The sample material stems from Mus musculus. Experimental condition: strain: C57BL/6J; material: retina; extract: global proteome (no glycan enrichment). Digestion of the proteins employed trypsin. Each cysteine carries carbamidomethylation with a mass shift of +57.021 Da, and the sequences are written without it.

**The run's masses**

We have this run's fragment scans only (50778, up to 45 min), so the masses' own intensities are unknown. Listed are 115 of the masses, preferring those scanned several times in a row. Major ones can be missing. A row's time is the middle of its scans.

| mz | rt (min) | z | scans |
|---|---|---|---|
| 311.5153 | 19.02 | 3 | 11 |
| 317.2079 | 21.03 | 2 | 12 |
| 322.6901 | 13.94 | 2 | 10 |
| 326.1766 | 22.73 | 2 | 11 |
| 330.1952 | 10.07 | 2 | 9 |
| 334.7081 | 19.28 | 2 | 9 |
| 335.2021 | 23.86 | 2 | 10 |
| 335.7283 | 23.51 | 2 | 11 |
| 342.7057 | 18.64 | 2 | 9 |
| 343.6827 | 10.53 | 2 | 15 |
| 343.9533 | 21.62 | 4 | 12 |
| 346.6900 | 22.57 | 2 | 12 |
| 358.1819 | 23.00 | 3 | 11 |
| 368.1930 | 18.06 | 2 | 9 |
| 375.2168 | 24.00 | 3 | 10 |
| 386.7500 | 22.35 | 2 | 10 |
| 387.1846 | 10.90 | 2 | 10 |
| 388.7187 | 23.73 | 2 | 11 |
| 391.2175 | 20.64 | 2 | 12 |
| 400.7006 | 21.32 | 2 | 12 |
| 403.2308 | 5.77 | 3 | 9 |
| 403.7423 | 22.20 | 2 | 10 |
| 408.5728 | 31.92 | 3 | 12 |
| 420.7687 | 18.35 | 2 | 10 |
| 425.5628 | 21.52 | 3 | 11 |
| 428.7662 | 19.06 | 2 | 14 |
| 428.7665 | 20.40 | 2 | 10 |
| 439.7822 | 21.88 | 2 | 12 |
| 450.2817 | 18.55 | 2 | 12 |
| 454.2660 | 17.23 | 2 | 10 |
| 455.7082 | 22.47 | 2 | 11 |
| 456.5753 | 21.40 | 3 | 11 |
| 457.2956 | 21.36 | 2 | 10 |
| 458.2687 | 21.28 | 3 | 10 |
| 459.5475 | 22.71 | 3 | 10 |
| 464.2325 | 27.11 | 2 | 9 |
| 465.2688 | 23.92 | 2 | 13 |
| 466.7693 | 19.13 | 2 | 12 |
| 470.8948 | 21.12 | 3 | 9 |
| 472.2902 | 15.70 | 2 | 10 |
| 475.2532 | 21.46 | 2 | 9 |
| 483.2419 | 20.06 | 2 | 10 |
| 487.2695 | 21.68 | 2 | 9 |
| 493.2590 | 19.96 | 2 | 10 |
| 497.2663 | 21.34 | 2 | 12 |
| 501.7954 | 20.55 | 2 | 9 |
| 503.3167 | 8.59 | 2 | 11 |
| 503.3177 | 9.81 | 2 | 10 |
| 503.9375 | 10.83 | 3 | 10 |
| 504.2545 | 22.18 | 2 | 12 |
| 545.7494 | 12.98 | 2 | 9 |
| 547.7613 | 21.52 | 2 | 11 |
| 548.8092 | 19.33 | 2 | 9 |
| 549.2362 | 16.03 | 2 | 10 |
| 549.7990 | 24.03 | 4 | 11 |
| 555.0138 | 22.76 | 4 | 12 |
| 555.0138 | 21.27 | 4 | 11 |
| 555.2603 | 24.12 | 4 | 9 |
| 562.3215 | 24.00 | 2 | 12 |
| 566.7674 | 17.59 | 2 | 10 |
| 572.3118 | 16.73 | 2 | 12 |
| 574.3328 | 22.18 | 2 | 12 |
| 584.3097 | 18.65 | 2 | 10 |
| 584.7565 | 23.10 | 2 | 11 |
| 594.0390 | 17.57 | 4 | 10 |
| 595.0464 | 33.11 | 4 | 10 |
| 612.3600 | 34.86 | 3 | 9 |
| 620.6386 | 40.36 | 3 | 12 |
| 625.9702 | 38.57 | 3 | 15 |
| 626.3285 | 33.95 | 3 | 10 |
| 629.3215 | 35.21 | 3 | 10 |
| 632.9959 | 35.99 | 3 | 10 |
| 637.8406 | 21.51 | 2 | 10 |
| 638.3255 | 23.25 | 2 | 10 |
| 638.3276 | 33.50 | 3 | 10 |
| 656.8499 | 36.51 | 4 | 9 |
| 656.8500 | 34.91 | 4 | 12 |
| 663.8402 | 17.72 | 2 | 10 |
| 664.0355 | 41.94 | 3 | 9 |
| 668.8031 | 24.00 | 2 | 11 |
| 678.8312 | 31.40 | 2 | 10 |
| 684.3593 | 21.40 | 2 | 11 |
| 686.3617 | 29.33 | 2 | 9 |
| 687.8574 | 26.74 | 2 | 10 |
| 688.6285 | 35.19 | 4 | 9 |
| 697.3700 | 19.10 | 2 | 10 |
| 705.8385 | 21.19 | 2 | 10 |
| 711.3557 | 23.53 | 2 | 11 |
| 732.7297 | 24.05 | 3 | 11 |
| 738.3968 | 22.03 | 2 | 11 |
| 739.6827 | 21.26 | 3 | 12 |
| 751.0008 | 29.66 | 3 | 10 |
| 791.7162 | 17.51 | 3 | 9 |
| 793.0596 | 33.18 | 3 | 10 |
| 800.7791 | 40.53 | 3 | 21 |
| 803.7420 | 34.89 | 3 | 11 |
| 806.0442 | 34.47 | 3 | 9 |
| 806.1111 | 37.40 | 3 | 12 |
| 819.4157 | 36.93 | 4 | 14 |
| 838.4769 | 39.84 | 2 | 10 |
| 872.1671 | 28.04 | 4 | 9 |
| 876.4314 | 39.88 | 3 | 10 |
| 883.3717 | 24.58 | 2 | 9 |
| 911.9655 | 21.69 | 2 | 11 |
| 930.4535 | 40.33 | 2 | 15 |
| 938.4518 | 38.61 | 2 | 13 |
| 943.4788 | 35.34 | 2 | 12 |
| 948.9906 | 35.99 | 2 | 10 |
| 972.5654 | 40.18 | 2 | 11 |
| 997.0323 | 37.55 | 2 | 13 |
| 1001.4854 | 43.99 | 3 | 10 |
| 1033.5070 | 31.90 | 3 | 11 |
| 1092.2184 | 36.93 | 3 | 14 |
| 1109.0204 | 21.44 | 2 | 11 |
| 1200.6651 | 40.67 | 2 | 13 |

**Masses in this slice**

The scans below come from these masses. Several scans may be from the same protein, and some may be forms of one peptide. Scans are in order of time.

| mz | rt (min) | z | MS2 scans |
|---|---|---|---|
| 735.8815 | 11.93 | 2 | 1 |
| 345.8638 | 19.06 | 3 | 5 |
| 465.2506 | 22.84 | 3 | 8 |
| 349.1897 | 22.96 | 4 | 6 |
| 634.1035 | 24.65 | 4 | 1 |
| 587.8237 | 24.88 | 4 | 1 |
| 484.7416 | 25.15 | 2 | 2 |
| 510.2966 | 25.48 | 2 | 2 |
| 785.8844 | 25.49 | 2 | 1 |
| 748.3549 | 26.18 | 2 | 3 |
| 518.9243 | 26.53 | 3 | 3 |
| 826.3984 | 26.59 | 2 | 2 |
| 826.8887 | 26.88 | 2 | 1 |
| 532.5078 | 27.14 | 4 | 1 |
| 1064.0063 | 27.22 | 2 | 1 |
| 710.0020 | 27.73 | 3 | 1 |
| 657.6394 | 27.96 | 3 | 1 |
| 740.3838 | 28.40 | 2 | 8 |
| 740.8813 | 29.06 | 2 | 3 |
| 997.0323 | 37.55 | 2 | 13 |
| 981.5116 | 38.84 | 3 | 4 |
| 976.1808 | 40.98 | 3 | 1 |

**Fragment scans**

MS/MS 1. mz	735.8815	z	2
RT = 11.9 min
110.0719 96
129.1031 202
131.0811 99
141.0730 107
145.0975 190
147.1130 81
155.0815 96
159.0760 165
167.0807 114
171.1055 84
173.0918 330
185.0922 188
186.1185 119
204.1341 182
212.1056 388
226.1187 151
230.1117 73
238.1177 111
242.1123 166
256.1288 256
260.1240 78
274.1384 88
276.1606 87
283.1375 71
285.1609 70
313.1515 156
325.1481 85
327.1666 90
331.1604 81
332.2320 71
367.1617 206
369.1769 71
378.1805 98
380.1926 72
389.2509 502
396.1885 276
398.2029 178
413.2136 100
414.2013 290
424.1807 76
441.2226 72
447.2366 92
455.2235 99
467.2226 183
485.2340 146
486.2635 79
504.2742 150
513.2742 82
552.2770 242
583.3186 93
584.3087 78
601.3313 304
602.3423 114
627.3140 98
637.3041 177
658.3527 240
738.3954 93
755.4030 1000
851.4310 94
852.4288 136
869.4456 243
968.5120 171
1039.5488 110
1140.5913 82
Call: ASATTAVNPGPDGKGK
Assignment confidence: near certain, 99%
Could also be: -
Annotation: 147.1130 = y1, 204.1341 = y2, 332.2320 = y3, 389.2509 = y4, 504.2742 = y5, 601.3313 = y6, 658.3527 = y7, 755.4030 = y8, 869.4456 = y9, 968.5120 = y10, 1039.5488 = y11, 1140.5913 = y12, 159.0760 = b2, 230.1117 = b3, 331.1604 = b4, 129.1031 = y1-H2O, 486.2635 = y5-H2O, 583.3186 = y6-H2O, 851.4310 = y9-H2O, 212.1056 = b3-H2O, 313.1515 = b4-H2O, 414.2013 = b5-H2O, 485.2340 = b6-H2O, 584.3087 = b7-H2O, 852.4288 = b10-H2O, 131.0811 = a2, 145.0975 = int. AT-CO, 155.0815 = int. PG, 173.0918 = int. AT, 242.1123 = int. SAT-H2O, 256.1288 = int. ATT-H2O, 260.1240 = int. SAT, 274.1384 = int. ATT, 367.1617 = int. PGPD, 398.2029 = int. PDGK, 424.1807 = int. PGPDG, 455.2235 = int. PDGKG, 552.2770 = int. PGPDGK

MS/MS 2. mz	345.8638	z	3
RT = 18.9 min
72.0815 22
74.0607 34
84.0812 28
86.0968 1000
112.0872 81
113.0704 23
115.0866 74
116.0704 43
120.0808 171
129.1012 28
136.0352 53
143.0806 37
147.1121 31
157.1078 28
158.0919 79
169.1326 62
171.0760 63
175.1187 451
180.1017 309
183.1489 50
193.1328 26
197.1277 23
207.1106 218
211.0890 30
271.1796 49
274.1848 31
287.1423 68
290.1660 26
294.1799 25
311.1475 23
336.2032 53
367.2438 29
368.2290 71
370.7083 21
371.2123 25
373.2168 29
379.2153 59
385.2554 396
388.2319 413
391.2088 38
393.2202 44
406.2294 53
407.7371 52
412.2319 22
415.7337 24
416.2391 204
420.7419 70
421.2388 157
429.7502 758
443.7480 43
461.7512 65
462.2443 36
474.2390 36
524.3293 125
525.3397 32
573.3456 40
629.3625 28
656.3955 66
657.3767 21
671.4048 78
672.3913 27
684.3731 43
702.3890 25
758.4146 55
Call: LM[+15.9949]SFRPIR
Assignment confidence: near certain, 99%
Could also be: -
Annotation: 175.1187 = y1, 385.2554 = y3, 193.1328 = y3++, 271.1796 = y4++, 388.2319 = y6++, 461.7512 = y7++, 157.1078 = y1-H2O, 158.0919 = y1-NH3, 367.2438 = y3-H2O, 368.2290 = y3-NH3, 524.3293 = y4-NH3, 671.4048 = y5-NH3, 336.2032 = y5-NH3++, 429.7502 = y7-CH4SO++, 197.1277 = b2-CH4SO, 391.2088 = int. SFR, 86.0968 = immonium L/I, 112.0872 = immonium R-NH3, 120.0808 = immonium F

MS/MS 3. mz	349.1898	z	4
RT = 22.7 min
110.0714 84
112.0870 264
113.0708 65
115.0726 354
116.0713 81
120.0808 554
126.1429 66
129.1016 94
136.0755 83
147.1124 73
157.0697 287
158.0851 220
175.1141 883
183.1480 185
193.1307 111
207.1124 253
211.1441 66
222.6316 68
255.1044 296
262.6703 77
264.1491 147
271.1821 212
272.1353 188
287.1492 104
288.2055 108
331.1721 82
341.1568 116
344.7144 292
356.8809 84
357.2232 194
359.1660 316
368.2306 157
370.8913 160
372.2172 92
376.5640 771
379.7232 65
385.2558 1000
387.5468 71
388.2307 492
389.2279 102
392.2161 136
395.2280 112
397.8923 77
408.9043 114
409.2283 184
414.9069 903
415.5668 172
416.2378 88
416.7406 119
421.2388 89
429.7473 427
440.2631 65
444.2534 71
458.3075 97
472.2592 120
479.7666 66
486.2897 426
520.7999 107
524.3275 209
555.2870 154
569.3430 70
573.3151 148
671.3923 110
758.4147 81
Against scan 2, this peptide measures about 358.16 Da heavier. Recurring here: scan 2's y3, y3++, y4++ and y6++.
Call: SDRLM[+15.9949]SFRPIR
Assignment confidence: near certain, 99%
Could also be: -
Annotation: 288.2055 = y2, 385.2558 = y3, 193.1307 = y3++, 271.1821 = y4++, 344.7144 = y5++, 388.2307 = y6++, 397.8923 = y9+++, 359.1660 = b3, 472.2592 = b4, 368.2306 = y3-NH3, 524.3275 = y4-NH3, 262.6703 = y4-NH3++, 671.3923 = y5-NH3, 379.7232 = y6-NH3++, 341.1568 = b3-H2O, 555.2870 = b5-CH4SO, 331.1721 = a3, 444.2534 = a4, 112.0870 = immonium R-NH3, 120.0808 = immonium F

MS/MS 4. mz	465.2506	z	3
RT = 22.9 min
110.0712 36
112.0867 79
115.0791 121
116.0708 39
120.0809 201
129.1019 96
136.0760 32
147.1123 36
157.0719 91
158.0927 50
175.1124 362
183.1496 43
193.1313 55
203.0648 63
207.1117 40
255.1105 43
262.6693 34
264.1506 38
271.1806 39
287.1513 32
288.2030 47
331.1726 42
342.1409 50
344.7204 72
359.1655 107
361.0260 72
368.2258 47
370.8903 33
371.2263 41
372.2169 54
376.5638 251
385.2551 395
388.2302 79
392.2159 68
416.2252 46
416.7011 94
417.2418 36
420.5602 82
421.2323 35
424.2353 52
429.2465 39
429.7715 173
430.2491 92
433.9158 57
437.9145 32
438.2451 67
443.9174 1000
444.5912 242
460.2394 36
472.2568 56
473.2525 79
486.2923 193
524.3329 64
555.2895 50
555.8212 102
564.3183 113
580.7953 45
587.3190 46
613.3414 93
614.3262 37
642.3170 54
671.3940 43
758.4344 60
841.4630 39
Same neutral mass as scan 3, in a different charge state and at about the same time. Recurring here: that scan's b3, b4, y2, y3, y3++, y4++, y5++ and y6++.
Call: SDRLM[+15.9949]SFRPIR
Assignment confidence: near certain, 99%
Could also be: -
Annotation: 288.2030 = y2, 385.2551 = y3, 193.1313 = y3++, 271.1806 = y4++, 344.7204 = y5++, 388.2302 = y6++, 203.0648 = b2, 359.1655 = b3, 472.2568 = b4, 158.0927 = y1-NH3, 368.2258 = y3-NH3, 524.3329 = y4-NH3, 262.6693 = y4-NH3++, 671.3940 = y5-NH3, 758.4344 = y6-NH3, 342.1409 = b3-NH3, 555.2895 = b5-CH4SO, 642.3170 = b6-CH4SO, 331.1726 = a3, 443.9174 = precursor-CH4SO+++, 112.0867 = immonium R-NH3, 120.0809 = immonium F

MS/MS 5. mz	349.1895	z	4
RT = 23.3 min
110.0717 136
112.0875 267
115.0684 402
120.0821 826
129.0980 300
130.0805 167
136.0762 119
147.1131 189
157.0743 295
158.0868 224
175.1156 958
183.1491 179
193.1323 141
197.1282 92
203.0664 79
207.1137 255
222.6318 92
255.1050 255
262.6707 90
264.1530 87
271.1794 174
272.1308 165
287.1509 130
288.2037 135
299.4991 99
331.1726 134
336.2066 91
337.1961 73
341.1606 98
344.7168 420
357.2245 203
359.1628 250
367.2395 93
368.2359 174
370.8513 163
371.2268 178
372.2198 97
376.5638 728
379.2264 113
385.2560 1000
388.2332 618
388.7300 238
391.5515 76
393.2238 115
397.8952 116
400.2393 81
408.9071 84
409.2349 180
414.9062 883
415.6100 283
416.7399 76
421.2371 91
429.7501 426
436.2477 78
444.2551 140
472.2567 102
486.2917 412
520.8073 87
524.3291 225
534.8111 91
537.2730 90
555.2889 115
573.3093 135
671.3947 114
Same neutral mass as scan 4, in a different charge state and at about the same time. Shared peaks include that scan's b3, b4, y2, y3, y3++, y4++, y5++ and y6++.
Call: SDRLM[+15.9949]SFRPIR
Assignment confidence: near certain, 99%
Could also be: -
Annotation: 175.1156 = y1, 288.2037 = y2, 385.2560 = y3, 193.1323 = y3++, 271.1794 = y4++, 344.7168 = y5++, 388.2332 = y6++, 397.8952 = y9+++, 436.2477 = y10+++, 203.0664 = b2, 359.1628 = b3, 472.2567 = b4, 368.2359 = y3-NH3, 524.3291 = y4-NH3, 262.6707 = y4-NH3++, 671.3947 = y5-NH3, 336.2066 = y5-NH3++, 379.2264 = y6-H2O++, 341.1606 = b3-H2O, 555.2889 = b5-CH4SO, 331.1726 = a3, 444.2551 = a4, 112.0875 = immonium R-NH3, 120.0821 = immonium F

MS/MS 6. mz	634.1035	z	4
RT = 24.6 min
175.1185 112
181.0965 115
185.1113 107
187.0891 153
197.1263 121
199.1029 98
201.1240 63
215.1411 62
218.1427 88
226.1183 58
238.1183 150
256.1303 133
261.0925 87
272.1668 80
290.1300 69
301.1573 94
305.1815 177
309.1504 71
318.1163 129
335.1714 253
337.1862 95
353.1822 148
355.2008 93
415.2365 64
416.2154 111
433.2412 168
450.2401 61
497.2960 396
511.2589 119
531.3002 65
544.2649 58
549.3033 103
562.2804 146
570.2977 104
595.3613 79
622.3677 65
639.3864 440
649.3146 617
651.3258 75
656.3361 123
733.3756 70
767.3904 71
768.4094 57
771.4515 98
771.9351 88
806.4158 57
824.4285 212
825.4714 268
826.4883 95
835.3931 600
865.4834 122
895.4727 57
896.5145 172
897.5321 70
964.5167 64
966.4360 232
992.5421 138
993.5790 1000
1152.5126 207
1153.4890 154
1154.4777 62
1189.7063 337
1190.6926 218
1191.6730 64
Call: GKGAPSTGPAPAPGPTPVPASVPRPAAK
Assignment confidence: very likely, 90%
Could also be: -
Annotation: 639.3864 = y6, 896.5145 = y9, 993.5790 = y10, 497.2960 = y10++, 1189.7063 = y12, 595.3613 = y12++, 771.4515 = y16++, 656.3361 = b8, 824.4285 = b10, 201.1240 = y2-NH3, 185.1113 = y4-NH3++, 622.3677 = y6-NH3, 226.1183 = b3-NH3, 806.4158 = b10-H2O, 238.1183 = int. APS-H2O, 256.1303 = int. APS, 337.1862 = int. PAPA, 353.1822 = int. PGPT, 355.2008 = int. VPAS, 549.3033 = int. PGPTPV

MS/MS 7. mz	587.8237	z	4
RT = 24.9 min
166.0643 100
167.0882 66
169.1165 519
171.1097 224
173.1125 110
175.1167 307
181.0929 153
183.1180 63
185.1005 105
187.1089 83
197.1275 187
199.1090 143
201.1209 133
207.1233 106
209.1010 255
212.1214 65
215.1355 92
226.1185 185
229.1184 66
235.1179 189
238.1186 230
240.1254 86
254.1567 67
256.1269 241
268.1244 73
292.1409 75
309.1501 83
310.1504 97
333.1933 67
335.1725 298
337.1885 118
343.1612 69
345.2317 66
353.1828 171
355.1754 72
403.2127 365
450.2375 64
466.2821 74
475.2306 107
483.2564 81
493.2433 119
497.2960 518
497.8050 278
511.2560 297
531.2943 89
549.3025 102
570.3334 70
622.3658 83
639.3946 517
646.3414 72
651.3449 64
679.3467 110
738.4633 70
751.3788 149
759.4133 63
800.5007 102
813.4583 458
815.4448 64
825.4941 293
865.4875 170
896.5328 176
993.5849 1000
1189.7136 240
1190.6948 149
Compared with scan 6, this peptide measures about 185.12 Da lighter. Shared peaks include that scan's y6, y9, y10, y10++ and y12.
Call: GAPSTGPAPAPGPTPVPASVPRPAAK
Assignment confidence: very likely, 90%
Could also be: -
Annotation: 639.3946 = y6, 738.4633 = y7, 825.4941 = y8, 896.5328 = y9, 993.5849 = y10, 497.2960 = y10++, 1189.7136 = y12, 226.1185 = b3, 201.1209 = y2-NH3, 622.3658 = y6-NH3, 337.1885 = int. PAPA, 343.1612 = int. PSTG, 353.1828 = int. PGPT, 450.2375 = int. PGPTP, 549.3025 = int. PGPTPV

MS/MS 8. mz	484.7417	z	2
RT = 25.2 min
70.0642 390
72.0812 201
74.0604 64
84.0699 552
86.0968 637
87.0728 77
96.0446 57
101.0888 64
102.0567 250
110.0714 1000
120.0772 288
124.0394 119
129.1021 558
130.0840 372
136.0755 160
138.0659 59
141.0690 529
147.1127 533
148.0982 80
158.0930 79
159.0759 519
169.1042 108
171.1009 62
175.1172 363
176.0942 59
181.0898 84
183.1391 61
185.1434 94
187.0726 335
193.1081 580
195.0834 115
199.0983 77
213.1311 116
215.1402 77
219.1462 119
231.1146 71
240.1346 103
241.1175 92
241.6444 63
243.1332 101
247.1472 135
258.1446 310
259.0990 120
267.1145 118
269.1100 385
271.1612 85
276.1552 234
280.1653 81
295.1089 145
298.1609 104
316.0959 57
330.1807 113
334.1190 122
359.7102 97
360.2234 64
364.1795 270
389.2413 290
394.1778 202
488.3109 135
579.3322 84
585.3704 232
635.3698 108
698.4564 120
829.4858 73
Call: GEM[+15.9949]FVLEK
Assignment confidence: near certain, 99%
Could also be: -
Annotation: 147.1127 = y1, 276.1552 = y2, 389.2413 = y3, 488.3109 = y4, 635.3698 = y5, 187.0726 = b2, 129.1021 = y1-H2O, 130.0840 = y1-NH3, 258.1446 = y2-H2O, 316.0959 = b3-H2O, 159.0759 = a2, 394.1778 = int. M[+15.9949]FV, 72.0812 = immonium V, 86.0968 = immonium L/I, 102.0567 = immonium E

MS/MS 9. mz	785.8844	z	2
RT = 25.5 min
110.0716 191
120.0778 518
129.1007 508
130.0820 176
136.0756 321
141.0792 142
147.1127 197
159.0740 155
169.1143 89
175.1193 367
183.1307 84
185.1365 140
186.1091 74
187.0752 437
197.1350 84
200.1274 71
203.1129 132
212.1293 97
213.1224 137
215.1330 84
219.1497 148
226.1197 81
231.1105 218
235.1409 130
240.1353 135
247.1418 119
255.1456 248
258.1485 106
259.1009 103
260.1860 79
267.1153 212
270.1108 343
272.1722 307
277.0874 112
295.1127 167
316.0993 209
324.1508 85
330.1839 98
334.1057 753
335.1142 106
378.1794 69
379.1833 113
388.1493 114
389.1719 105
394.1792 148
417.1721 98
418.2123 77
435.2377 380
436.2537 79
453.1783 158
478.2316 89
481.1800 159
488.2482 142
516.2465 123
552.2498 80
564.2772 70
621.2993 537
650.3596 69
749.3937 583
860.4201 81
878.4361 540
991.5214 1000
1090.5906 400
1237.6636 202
Relative to scan 8, this peptide measures about 602.29 Da heavier. Moved by the same mass: that scan's y1 to 749.3937 (y6 here), y2 to 878.4361 (y7 here), y3 to 991.5214 (y8 here), y4 to 1090.5906 (y9 here), y5 to 1237.6636 (y10 here).
Call: GEM[+15.9949]FVLEKGEYPR
Assignment confidence: near certain, 99%
Could also be: -
Annotation: 175.1193 = y1, 272.1722 = y2, 435.2377 = y3, 564.2772 = y4, 621.2993 = y5, 749.3937 = y6, 878.4361 = y7, 991.5214 = y8, 1090.5906 = y9, 1237.6636 = y10, 334.1057 = b3, 481.1800 = b4, 255.1456 = y2-NH3, 418.2123 = y3-NH3, 860.4201 = y7-H2O, 270.1108 = b3-CH4SO, 316.0993 = b3-H2O, 516.2465 = b5-CH4SO, 159.0740 = a2, 453.1783 = a4, 267.1153 = int. M[+15.9949]F-CO, 277.0874 = int. EM[+15.9949], 295.1127 = int. M[+15.9949]F, 394.1792 = int. M[+15.9949]FV, 478.2316 = int. KGEY, 136.0756 = immonium Y

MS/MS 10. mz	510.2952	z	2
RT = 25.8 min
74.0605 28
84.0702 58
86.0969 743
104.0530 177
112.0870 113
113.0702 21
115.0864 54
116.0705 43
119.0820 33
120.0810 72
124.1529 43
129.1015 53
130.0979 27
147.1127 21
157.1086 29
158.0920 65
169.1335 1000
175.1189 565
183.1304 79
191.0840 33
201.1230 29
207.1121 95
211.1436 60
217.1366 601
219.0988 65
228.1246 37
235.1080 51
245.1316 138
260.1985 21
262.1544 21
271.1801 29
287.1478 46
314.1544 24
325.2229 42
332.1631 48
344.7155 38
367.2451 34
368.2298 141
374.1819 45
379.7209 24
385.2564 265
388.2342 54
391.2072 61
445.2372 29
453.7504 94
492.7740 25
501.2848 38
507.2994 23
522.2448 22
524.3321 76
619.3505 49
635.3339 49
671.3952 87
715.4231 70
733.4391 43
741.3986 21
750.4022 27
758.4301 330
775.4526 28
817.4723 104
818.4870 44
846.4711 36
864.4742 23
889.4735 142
Compared with scan 2, this peptide measures about 15.99 Da lighter. Shared peaks include scan 2's y1, y3, y4++ and y6++. Moved by the same mass, divided by the ion's charge: that scan's y7++ to 453.7504.
Call: LMSFRPIR
Assignment confidence: near certain, 99%
Could also be: -
Annotation: 175.1189 = y1, 385.2564 = y3, 271.1801 = y4++, 344.7155 = y5++, 775.4526 = y6, 388.2342 = y6++, 453.7504 = y7++, 245.1316 = b2, 332.1631 = b3, 635.3339 = b5, 157.1086 = y1-H2O, 158.0920 = y1-NH3, 367.2451 = y3-H2O, 368.2298 = y3-NH3, 524.3321 = y4-NH3, 671.3952 = y5-NH3, 758.4301 = y6-NH3, 379.7209 = y6-NH3++, 889.4735 = y7-NH3, 445.2372 = y7-NH3++, 314.1544 = b3-H2O, 217.1366 = a2, 501.2848 = precursor-H2O++, 207.1121 = int. SF-CO, 211.1436 = int. PI, 235.1080 = int. SF, 391.2072 = int. SFR, 522.2448 = int. MSFR, 86.0969 = immonium L/I, 104.0530 = immonium M, 112.0870 = immonium R-NH3, 120.0810 = immonium F

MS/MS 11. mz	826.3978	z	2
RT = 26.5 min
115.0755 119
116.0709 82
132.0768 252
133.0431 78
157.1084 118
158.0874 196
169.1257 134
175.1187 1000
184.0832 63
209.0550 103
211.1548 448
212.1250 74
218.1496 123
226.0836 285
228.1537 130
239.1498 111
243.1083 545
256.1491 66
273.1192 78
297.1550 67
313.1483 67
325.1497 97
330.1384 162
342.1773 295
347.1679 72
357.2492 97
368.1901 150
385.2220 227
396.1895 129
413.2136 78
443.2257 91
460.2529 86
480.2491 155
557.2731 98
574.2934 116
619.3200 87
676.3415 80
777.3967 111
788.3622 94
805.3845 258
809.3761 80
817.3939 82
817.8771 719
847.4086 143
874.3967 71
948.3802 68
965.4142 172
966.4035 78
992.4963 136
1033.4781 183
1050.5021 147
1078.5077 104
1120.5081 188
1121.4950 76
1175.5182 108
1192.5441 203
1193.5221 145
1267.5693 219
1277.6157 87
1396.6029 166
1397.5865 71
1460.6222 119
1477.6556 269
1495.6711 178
Call: RVEFSGECLNLGDR
Assignment confidence: near certain, 99%
Could also be: -
Annotation: 175.1187 = y1, 347.1679 = y3, 460.2529 = y4, 574.2934 = y5, 847.4086 = y7, 1033.4781 = y9, 1120.5081 = y10, 1267.5693 = y11, 1396.6029 = y12, 1495.6711 = y13, 385.2220 = b3, 619.3200 = b5, 676.3415 = b6, 805.3845 = b7, 965.4142 = b8, 1078.5077 = b9, 1192.5441 = b10, 1477.6556 = b13, 157.1084 = y1-H2O, 273.1192 = y2-NH3, 330.1384 = y3-NH3, 443.2257 = y4-NH3, 557.2731 = y5-NH3, 239.1498 = b2-NH3, 368.1901 = b3-NH3, 788.3622 = b7-NH3, 948.3802 = b8-NH3, 1175.5182 = b10-NH3, 1050.5021 = a9, 817.3939 = precursor-H2O++, 817.8771 = precursor-NH3++, 133.0431 = immonium C(cam)

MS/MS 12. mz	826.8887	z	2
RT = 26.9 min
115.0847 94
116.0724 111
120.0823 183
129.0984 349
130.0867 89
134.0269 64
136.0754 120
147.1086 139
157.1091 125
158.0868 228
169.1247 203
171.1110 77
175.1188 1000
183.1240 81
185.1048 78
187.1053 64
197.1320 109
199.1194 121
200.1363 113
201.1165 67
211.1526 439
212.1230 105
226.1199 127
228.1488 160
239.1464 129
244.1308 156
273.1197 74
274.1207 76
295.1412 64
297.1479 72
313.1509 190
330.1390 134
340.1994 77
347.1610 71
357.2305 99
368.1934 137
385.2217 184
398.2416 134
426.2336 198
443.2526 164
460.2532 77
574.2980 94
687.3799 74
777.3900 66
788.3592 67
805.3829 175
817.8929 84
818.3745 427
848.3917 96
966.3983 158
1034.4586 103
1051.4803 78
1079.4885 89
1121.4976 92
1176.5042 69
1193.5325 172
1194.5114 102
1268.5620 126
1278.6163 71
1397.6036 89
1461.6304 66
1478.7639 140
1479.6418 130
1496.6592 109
Call: unknown

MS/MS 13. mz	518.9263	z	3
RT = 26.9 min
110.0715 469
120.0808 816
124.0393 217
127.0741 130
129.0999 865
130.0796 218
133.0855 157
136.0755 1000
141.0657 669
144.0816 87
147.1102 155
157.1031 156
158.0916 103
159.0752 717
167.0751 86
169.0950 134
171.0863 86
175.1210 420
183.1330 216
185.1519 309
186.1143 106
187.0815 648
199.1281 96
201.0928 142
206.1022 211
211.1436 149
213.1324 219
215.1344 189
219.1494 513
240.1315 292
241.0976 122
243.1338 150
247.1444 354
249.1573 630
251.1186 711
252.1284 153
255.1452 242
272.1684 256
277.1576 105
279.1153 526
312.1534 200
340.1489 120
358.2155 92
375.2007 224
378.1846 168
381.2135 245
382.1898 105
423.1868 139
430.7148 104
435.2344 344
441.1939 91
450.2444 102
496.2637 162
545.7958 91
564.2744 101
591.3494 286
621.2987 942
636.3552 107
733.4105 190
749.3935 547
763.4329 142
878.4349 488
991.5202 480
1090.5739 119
Against scan 9, the neutral mass is about 16.00 Da lighter. The peaks in common include scan 9's y1, y2, y3, y4, y5, y6, y7 and y8.
Call: GEMFVLEKGEYPR
Assignment confidence: near certain, 99%
Could also be: -
Annotation: 175.1210 = y1, 272.1684 = y2, 435.2344 = y3, 564.2744 = y4, 621.2987 = y5, 749.3935 = y6, 375.2007 = y6++, 878.4349 = y7, 991.5202 = y8, 496.2637 = y8++, 545.7958 = y9++, 158.0916 = y1-NH3, 255.1452 = y2-NH3, 430.7148 = y7-H2O++, 159.0752 = a2, 378.1846 = int. MFV, 120.0808 = immonium F, 136.0755 = immonium Y

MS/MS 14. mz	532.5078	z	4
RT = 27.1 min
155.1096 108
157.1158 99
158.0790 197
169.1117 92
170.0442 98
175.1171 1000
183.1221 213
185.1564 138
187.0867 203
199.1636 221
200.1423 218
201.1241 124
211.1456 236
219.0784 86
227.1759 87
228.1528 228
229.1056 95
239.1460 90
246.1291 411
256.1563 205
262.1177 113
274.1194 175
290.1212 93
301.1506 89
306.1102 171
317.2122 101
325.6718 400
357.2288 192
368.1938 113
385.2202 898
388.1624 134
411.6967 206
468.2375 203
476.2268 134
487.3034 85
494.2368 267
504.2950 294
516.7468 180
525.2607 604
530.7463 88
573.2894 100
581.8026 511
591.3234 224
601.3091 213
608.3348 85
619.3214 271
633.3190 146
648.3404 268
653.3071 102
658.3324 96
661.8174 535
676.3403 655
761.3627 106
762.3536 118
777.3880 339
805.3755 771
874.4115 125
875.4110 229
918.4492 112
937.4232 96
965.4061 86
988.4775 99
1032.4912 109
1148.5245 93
Relative to scan 11, the neutral mass is about 475.22 Da heavier. Shared peaks include that scan's b3, b5, b6, b7, b8 and y1.
Call: RVEFSGECLNLGDRGFDR
Assignment confidence: near certain, 99%
Could also be: -
Annotation: 175.1171 = y1, 494.2368 = y4, 325.6718 = y5++, 411.6967 = y7++, 468.2375 = y8++, 525.2607 = y9++, 581.8026 = y10++, 661.8174 = y11++, 385.2202 = b3, 619.3214 = b5, 676.3403 = b6, 805.3755 = b7, 965.4061 = b8, 653.3071 = b11++, 476.2268 = y4-H2O, 633.3190 = y5-NH3, 918.4492 = y8-NH3, 1032.4912 = y9-NH3, 516.7468 = y9-NH3++, 573.2894 = y10-NH3++, 239.1460 = b2-NH3, 368.1938 = b3-NH3, 601.3091 = b5-H2O, 658.3324 = b6-H2O, 530.7463 = b9-H2O++, 357.2288 = a3, 591.3234 = a5, 777.3880 = a7, 937.4232 = a8, 246.1291 = int. CL-CO, 274.1194 = int. CL, 388.1624 = int. CLN

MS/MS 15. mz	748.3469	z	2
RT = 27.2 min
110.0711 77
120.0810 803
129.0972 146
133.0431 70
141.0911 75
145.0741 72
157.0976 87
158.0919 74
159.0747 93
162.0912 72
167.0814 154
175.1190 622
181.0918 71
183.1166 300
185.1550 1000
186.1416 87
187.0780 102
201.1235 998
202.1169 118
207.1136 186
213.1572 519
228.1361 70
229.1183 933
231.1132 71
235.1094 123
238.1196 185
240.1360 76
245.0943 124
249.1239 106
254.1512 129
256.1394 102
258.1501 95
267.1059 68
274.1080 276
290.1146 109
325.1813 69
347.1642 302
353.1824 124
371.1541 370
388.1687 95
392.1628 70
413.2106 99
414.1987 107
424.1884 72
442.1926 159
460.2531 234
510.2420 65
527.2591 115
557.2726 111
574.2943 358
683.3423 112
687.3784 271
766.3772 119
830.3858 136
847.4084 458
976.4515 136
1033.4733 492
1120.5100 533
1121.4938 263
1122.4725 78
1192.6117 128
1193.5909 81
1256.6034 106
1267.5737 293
Against scan 11, this peptide measures about 156.10 Da lighter. Shared peaks include that scan's y1, y3, y4, y5, y7, y9, y10 and y11. Moved by the same mass: that scan's b3 to 229.1183 (b2 here).
Call: VEFSGECLNLGDR
Assignment confidence: near certain, 99%
Could also be: -
Annotation: 175.1190 = y1, 347.1642 = y3, 460.2531 = y4, 574.2943 = y5, 687.3784 = y6, 847.4084 = y7, 976.4515 = y8, 1033.4733 = y9, 1120.5100 = y10, 1267.5737 = y11, 229.1183 = b2, 158.0919 = y1-NH3, 557.2726 = y5-NH3, 830.3858 = y7-NH3, 201.1235 = a2, 207.1136 = int. FS-CO, 228.1361 = int. LN, 235.1094 = int. FS, 120.0810 = immonium F, 133.0431 = immonium C(cam)

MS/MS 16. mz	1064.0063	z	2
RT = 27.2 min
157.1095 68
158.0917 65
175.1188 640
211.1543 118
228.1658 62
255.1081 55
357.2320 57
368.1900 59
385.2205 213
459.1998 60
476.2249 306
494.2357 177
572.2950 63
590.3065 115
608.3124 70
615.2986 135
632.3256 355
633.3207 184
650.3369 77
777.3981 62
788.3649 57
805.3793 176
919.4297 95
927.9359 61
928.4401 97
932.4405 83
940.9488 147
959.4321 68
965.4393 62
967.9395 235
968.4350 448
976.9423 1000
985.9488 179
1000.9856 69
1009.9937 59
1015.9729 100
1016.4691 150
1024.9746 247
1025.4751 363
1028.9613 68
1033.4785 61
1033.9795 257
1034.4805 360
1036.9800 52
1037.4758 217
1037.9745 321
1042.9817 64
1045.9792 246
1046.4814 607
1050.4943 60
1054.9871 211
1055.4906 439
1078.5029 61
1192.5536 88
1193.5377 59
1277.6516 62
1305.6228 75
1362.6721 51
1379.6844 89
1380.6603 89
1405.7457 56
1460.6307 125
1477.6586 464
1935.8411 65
Same neutral mass as scan 14, in a different charge state and at about the same time. The peaks in common include that scan's b3, b7, y1 and y4.
Call: RVEFSGECLNLGDRGFDR
Assignment confidence: near certain, 99%
Could also be: -
Annotation: 175.1188 = y1, 494.2357 = y4, 650.3369 = y5, 985.9488 = y17++, 385.2205 = b3, 805.3793 = b7, 1078.5029 = b9, 1192.5536 = b10, 1305.6228 = b11, 1362.6721 = b12, 1477.6586 = b13, 919.4297 = b16++, 976.9423 = b17++, 157.1095 = y1-H2O, 158.0917 = y1-NH3, 476.2249 = y4-H2O, 632.3256 = y5-H2O, 633.3207 = y5-NH3, 368.1900 = b3-NH3, 788.3649 = b7-NH3, 1460.6307 = b13-NH3, 1935.8411 = b17-NH3, 967.9395 = b17-H2O++, 968.4350 = b17-NH3++, 1054.9871 = precursor-H2O++, 1055.4906 = precursor-NH3++

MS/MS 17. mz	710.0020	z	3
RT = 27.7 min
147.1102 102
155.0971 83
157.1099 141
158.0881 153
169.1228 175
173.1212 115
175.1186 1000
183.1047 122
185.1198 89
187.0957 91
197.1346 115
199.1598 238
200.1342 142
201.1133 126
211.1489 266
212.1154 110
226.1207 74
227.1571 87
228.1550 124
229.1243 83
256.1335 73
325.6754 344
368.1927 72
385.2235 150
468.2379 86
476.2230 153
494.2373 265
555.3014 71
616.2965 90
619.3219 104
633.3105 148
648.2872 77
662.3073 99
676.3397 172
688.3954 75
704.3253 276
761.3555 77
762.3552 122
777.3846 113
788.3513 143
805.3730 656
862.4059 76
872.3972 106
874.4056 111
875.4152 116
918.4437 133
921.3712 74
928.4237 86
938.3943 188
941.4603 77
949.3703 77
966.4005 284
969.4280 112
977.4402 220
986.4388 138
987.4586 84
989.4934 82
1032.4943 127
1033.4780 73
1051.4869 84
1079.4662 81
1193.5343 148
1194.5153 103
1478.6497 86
Against scan 14, this peptide measures about 0.98 Da heavier. Recurring here: scan 14's b3, b5, b6, b7, y1, y4, y5++ and y8++. Moved by the same mass, divided by the ion's charge: that scan's y11++ to 662.3073.
Call: RVEFSGECLN[+0.9840]LGDRGFDR
Assignment confidence: very likely, 95%
Could also be: -
Annotation: 175.1186 = y1, 494.2373 = y4, 325.6754 = y5++, 468.2379 = y8++, 662.3073 = y11++, 872.3972 = y15++, 986.4388 = y17++, 385.2235 = b3, 619.3219 = b5, 676.3397 = b6, 805.3730 = b7, 1193.5343 = b10, 1478.6497 = b13, 977.4402 = b17++, 157.1099 = y1-H2O, 476.2230 = y4-H2O, 633.3105 = y5-NH3, 918.4437 = y8-NH3, 1032.4943 = y9-H2O, 1033.4780 = y9-NH3, 368.1927 = b3-NH3, 788.3513 = b7-NH3, 777.3846 = a7, 704.3253 = precursor-NH3+++

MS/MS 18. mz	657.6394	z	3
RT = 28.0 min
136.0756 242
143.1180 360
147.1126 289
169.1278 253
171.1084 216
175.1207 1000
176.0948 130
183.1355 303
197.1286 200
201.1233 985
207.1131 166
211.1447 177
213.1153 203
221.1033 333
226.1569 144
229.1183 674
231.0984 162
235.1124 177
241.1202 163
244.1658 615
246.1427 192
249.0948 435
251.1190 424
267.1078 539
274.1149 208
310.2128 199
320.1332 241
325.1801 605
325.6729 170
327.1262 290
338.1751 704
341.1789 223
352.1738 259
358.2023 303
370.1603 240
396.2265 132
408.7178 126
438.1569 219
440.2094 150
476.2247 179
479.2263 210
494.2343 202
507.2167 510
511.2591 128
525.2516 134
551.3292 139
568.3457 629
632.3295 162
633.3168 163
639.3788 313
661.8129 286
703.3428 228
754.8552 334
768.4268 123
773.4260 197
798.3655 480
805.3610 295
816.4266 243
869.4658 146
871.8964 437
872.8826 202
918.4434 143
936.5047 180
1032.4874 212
Compared with scan 16, the neutral mass is about 156.10 Da lighter. Recurring here: that scan's y1 and y4. Moved by the same mass: that scan's b3 to 229.1183 (b2 here).
Call: VEFSGECLNLGDRGFDR
Assignment confidence: near certain, 99%
Could also be: -
Annotation: 175.1207 = y1, 494.2343 = y4, 325.6729 = y5++, 525.2516 = y9++, 661.8129 = y11++, 754.8552 = y13++, 798.3655 = y14++, 871.8964 = y15++, 229.1183 = b2, 476.2247 = y4-H2O, 632.3295 = y5-H2O, 633.3168 = y5-NH3, 805.3610 = y7-NH3, 918.4434 = y8-NH3, 1032.4874 = y9-NH3, 201.1233 = a2

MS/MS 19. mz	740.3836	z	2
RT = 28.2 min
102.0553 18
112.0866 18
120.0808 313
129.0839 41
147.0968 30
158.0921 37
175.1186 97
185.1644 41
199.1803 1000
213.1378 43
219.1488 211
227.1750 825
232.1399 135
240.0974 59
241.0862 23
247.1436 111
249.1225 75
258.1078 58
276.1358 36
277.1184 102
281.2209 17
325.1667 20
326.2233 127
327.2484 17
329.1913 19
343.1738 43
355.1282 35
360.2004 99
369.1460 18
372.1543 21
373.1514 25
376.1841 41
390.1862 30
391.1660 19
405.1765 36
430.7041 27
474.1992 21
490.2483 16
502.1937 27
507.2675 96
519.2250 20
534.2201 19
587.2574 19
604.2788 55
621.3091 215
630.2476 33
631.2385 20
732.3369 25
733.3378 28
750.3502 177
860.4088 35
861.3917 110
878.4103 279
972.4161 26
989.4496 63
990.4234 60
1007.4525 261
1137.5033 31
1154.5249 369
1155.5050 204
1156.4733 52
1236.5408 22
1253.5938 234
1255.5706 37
Call: LIVFEQENFQGR
Assignment confidence: near certain, 99%
Could also be: -
Annotation: 175.1186 = y1, 232.1399 = y2, 360.2004 = y3, 507.2675 = y4, 621.3091 = y5, 750.3502 = y6, 878.4103 = y7, 1007.4525 = y8, 1154.5249 = y9, 1253.5938 = y10, 227.1750 = b2, 158.0921 = y1-NH3, 343.1738 = y3-NH3, 604.2788 = y5-NH3, 732.3369 = y6-H2O, 861.3917 = y7-NH3, 430.7041 = y7-H2O++, 989.4496 = y8-H2O, 990.4234 = y8-NH3, 1137.5033 = y9-NH3, 199.1803 = a2, 219.1488 = int. VF-CO, 240.0974 = int. EQ-H2O, 247.1436 = int. VF, 249.1225 = int. FE-CO, 258.1078 = int. EQ, 276.1358 = int. FQ, 277.1184 = int. FE, 376.1841 = int. VFE, 405.1765 = int. FEQ, 534.2201 = int. FEQE, 102.0553 = immonium E, 112.0866 = immonium R-NH3, 120.0808 = immonium F

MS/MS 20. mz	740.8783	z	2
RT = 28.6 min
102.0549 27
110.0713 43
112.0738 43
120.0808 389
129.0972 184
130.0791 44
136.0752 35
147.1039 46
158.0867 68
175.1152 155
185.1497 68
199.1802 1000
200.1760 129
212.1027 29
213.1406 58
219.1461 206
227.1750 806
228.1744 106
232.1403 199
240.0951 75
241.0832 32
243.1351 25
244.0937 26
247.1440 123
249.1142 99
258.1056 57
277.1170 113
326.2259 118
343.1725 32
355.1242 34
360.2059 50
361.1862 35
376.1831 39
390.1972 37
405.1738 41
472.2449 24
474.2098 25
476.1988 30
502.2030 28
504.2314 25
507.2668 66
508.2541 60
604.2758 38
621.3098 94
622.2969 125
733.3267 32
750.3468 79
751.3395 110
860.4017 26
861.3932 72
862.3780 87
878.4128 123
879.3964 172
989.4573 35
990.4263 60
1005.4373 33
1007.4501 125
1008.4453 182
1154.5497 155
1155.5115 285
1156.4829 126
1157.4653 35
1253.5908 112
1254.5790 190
Compared with scan 19, the neutral mass is about 0.99 Da heavier. Recurring here: that scan's b2, y2, y3 and y4. Moved by the same mass: scan 19's y5 to 622.2969, y6 to 751.3395, y7 to 879.3964, y8 to 1008.4453, y9 to 1155.5115.
Call: LIVFEQEN[+0.9840]FQGR
Assignment confidence: toss-up, 55%
Could also be: LIVFEQENFQ[+0.9840]GR (long shot, 35%)
Too few site-determining ions to place the modification firmly.
Annotation under the best match: 232.1403 = y2, 360.2059 = y3, 507.2668 = y4, 622.2969 = y5, 751.3395 = y6, 879.3964 = y7, 1008.4453 = y8, 1155.5115 = y9, 1254.5790 = y10, 227.1750 = b2, 343.1725 = y3-NH3, 733.3267 = y6-H2O, 861.3932 = y7-H2O, 862.3780 = y7-NH3, 990.4263 = y8-H2O, 199.1802 = a2, 247.1440 = int. VF, 277.1170 = int. FE, 102.0549 = immonium E, 120.0808 = immonium F

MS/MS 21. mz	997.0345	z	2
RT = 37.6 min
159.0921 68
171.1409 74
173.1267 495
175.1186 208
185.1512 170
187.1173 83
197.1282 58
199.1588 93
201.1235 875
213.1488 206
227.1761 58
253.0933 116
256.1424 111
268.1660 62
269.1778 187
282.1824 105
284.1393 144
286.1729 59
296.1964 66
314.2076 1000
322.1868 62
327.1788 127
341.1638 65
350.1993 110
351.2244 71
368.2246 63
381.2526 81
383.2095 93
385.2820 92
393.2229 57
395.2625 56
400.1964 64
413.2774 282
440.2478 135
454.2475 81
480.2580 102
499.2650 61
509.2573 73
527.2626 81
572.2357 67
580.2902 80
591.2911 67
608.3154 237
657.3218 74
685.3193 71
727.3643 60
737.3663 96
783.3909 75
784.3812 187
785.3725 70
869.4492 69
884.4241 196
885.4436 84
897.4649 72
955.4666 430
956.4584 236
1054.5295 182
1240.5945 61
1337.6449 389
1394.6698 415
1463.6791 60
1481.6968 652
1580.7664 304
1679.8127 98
Call: SLIVVSGPWVAFEQSAFR
Assignment confidence: near certain, 99%
Could also be: -
Annotation: 175.1186 = y1, 322.1868 = y2, 393.2229 = y3, 480.2580 = y4, 608.3154 = y5, 737.3663 = y6, 884.4241 = y7, 955.4666 = y8, 1054.5295 = y9, 1240.5945 = y10, 1337.6449 = y11, 1394.6698 = y12, 1481.6968 = y13, 1580.7664 = y14, 201.1235 = b2, 314.2076 = b3, 413.2774 = b4, 591.2911 = y5-NH3, 1463.6791 = y13-H2O, 296.1964 = b3-H2O, 395.2625 = b4-H2O, 173.1267 = a2, 385.2820 = a4, 227.1761 = int. LI, 256.1424 = int. PW-CO, 268.1660 = int. VVS-H2O, 284.1393 = int. PW, 286.1729 = int. VVS, 383.2095 = int. PWV, 454.2475 = int. PWVA, 159.0921 = immonium W

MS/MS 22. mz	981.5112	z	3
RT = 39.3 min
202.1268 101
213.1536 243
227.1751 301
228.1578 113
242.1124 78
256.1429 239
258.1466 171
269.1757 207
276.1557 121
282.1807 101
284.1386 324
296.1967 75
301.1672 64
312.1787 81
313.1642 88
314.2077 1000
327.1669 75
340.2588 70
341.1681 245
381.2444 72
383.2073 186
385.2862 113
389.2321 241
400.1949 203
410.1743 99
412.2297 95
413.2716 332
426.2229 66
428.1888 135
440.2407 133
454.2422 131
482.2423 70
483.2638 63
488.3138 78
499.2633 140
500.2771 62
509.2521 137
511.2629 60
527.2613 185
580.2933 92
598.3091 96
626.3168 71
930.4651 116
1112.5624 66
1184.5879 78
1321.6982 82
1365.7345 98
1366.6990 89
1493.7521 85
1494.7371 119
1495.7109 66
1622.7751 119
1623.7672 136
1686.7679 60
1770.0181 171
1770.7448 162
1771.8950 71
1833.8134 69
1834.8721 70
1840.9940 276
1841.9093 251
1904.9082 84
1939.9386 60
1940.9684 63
Relative to scan 8, this peptide measures about 1974.04 Da heavier. Recurring here: scan 8's y2, y3 and y4.
Call: SLIVVSGPWVAFEQSAFRGEM[+15.9949]FVLEK
Assignment confidence: toss-up, 60%
Could also be: -
Annotation: 276.1557 = y2, 389.2321 = y3, 488.3138 = y4, 1904.9082 = y16, 314.2077 = b3, 413.2716 = b4, 258.1466 = y2-H2O, 296.1967 = b3-H2O, 242.1124 = int. SGP, 383.2073 = int. PWV, 428.1888 = int. SGPW, 454.2422 = int. PWVA

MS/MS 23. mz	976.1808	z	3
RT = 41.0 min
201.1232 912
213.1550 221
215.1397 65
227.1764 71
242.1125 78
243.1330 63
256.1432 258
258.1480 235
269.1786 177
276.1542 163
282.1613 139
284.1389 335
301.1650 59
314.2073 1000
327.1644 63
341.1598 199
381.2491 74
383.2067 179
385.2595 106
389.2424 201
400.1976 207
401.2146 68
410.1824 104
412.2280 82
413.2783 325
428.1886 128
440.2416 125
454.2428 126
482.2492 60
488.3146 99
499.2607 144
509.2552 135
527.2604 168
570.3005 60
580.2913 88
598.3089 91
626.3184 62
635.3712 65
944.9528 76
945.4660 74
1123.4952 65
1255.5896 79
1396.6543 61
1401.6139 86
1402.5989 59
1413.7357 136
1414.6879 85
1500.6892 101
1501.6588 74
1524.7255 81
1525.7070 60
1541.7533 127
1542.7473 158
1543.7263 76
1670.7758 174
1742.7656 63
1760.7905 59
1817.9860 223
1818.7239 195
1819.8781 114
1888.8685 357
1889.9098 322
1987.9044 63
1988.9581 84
Against scan 21, the neutral mass is about 933.47 Da heavier. Recurring here: scan 21's b2, b3 and b4. Moved by the same mass: that scan's y4 to 1413.7357 (y12 here), y5 to 1541.7533 (y13 here).
Call: SLIVVSGPWVAFEQSAFRGEMFVLEK
Assignment confidence: very likely, 90%
Could also be: -
Annotation: 276.1542 = y2, 389.2424 = y3, 488.3146 = y4, 635.3712 = y5, 1413.7357 = y12, 1541.7533 = y13, 944.9528 = y16++, 201.1232 = b2, 314.2073 = b3, 413.2783 = b4, 258.1480 = y2-H2O, 1524.7255 = y13-NH3, 242.1125 = int. SGP, 341.1598 = int. GPW, 383.2067 = int. PWV, 454.2428 = int. PWVA, 1542.7473 = y13 isotope

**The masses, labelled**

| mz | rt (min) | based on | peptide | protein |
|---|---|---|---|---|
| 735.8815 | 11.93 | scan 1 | ASATTAVNPGPDGKGK | Crybb1 |
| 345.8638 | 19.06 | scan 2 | LM[+15.9949]SFRPIR | Crybb1 |
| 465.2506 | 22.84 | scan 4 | SDRLM[+15.9949]SFRPIR | Crybb1 |
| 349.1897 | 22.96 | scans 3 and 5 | SDRLM[+15.9949]SFRPIR | Crybb1 |
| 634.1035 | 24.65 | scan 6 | GKGAPSTGPAPAPGPTPVPASVPRPAAK | Crybb1 |
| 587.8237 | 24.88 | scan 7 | GAPSTGPAPAPGPTPVPASVPRPAAK | Crybb1 |
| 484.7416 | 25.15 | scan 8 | GEM[+15.9949]FVLEK | Crybb1 |
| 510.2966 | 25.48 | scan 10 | LMSFRPIR | Crybb1 |
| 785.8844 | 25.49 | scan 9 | GEM[+15.9949]FVLEKGEYPR | Crybb1 |
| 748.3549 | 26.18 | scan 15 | VEFSGECLNLGDR | Crybb1 |
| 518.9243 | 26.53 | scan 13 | GEMFVLEKGEYPR | Crybb1 |
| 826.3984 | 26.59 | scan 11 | RVEFSGECLNLGDR | Crybb1 |
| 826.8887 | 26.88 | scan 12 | unknown | - |
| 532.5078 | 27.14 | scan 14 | RVEFSGECLNLGDRGFDR | Crybb1 |
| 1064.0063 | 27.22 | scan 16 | RVEFSGECLNLGDRGFDR | Crybb1 |
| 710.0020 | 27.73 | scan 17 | RVEFSGECLN[+0.9840]LGDRGFDR | Crybb1 |
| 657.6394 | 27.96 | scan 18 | VEFSGECLNLGDRGFDR | Crybb1 |
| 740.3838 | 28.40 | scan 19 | LIVFEQENFQGR | Crybb1 |
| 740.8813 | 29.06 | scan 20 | LIVFEQEN[+0.9840]FQGR (site uncertain) | Crybb1 |
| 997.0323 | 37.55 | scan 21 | SLIVVSGPWVAFEQSAFR | Crybb1 |
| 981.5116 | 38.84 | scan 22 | SLIVVSGPWVAFEQSAFRGEM[+15.9949]FVLEK (uncertain) | Crybb1, if the peptide is right |
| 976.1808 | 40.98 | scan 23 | SLIVVSGPWVAFEQSAFRGEMFVLEK | Crybb1 |

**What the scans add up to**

- Scans 1, 2, 3, 4, 5, 6, 7, 8, 9, 10, 11, 13, 14, 15, 16, 17, 18, 19, 20, 21 and 23: 14 peptides of Beta-crystallin B1 (Crybb1, Q9WVJ5). These scans cover residues 7-48, 59-88, 91-121 and 131-141 of its 250 residues. Scan 22 may belong here too.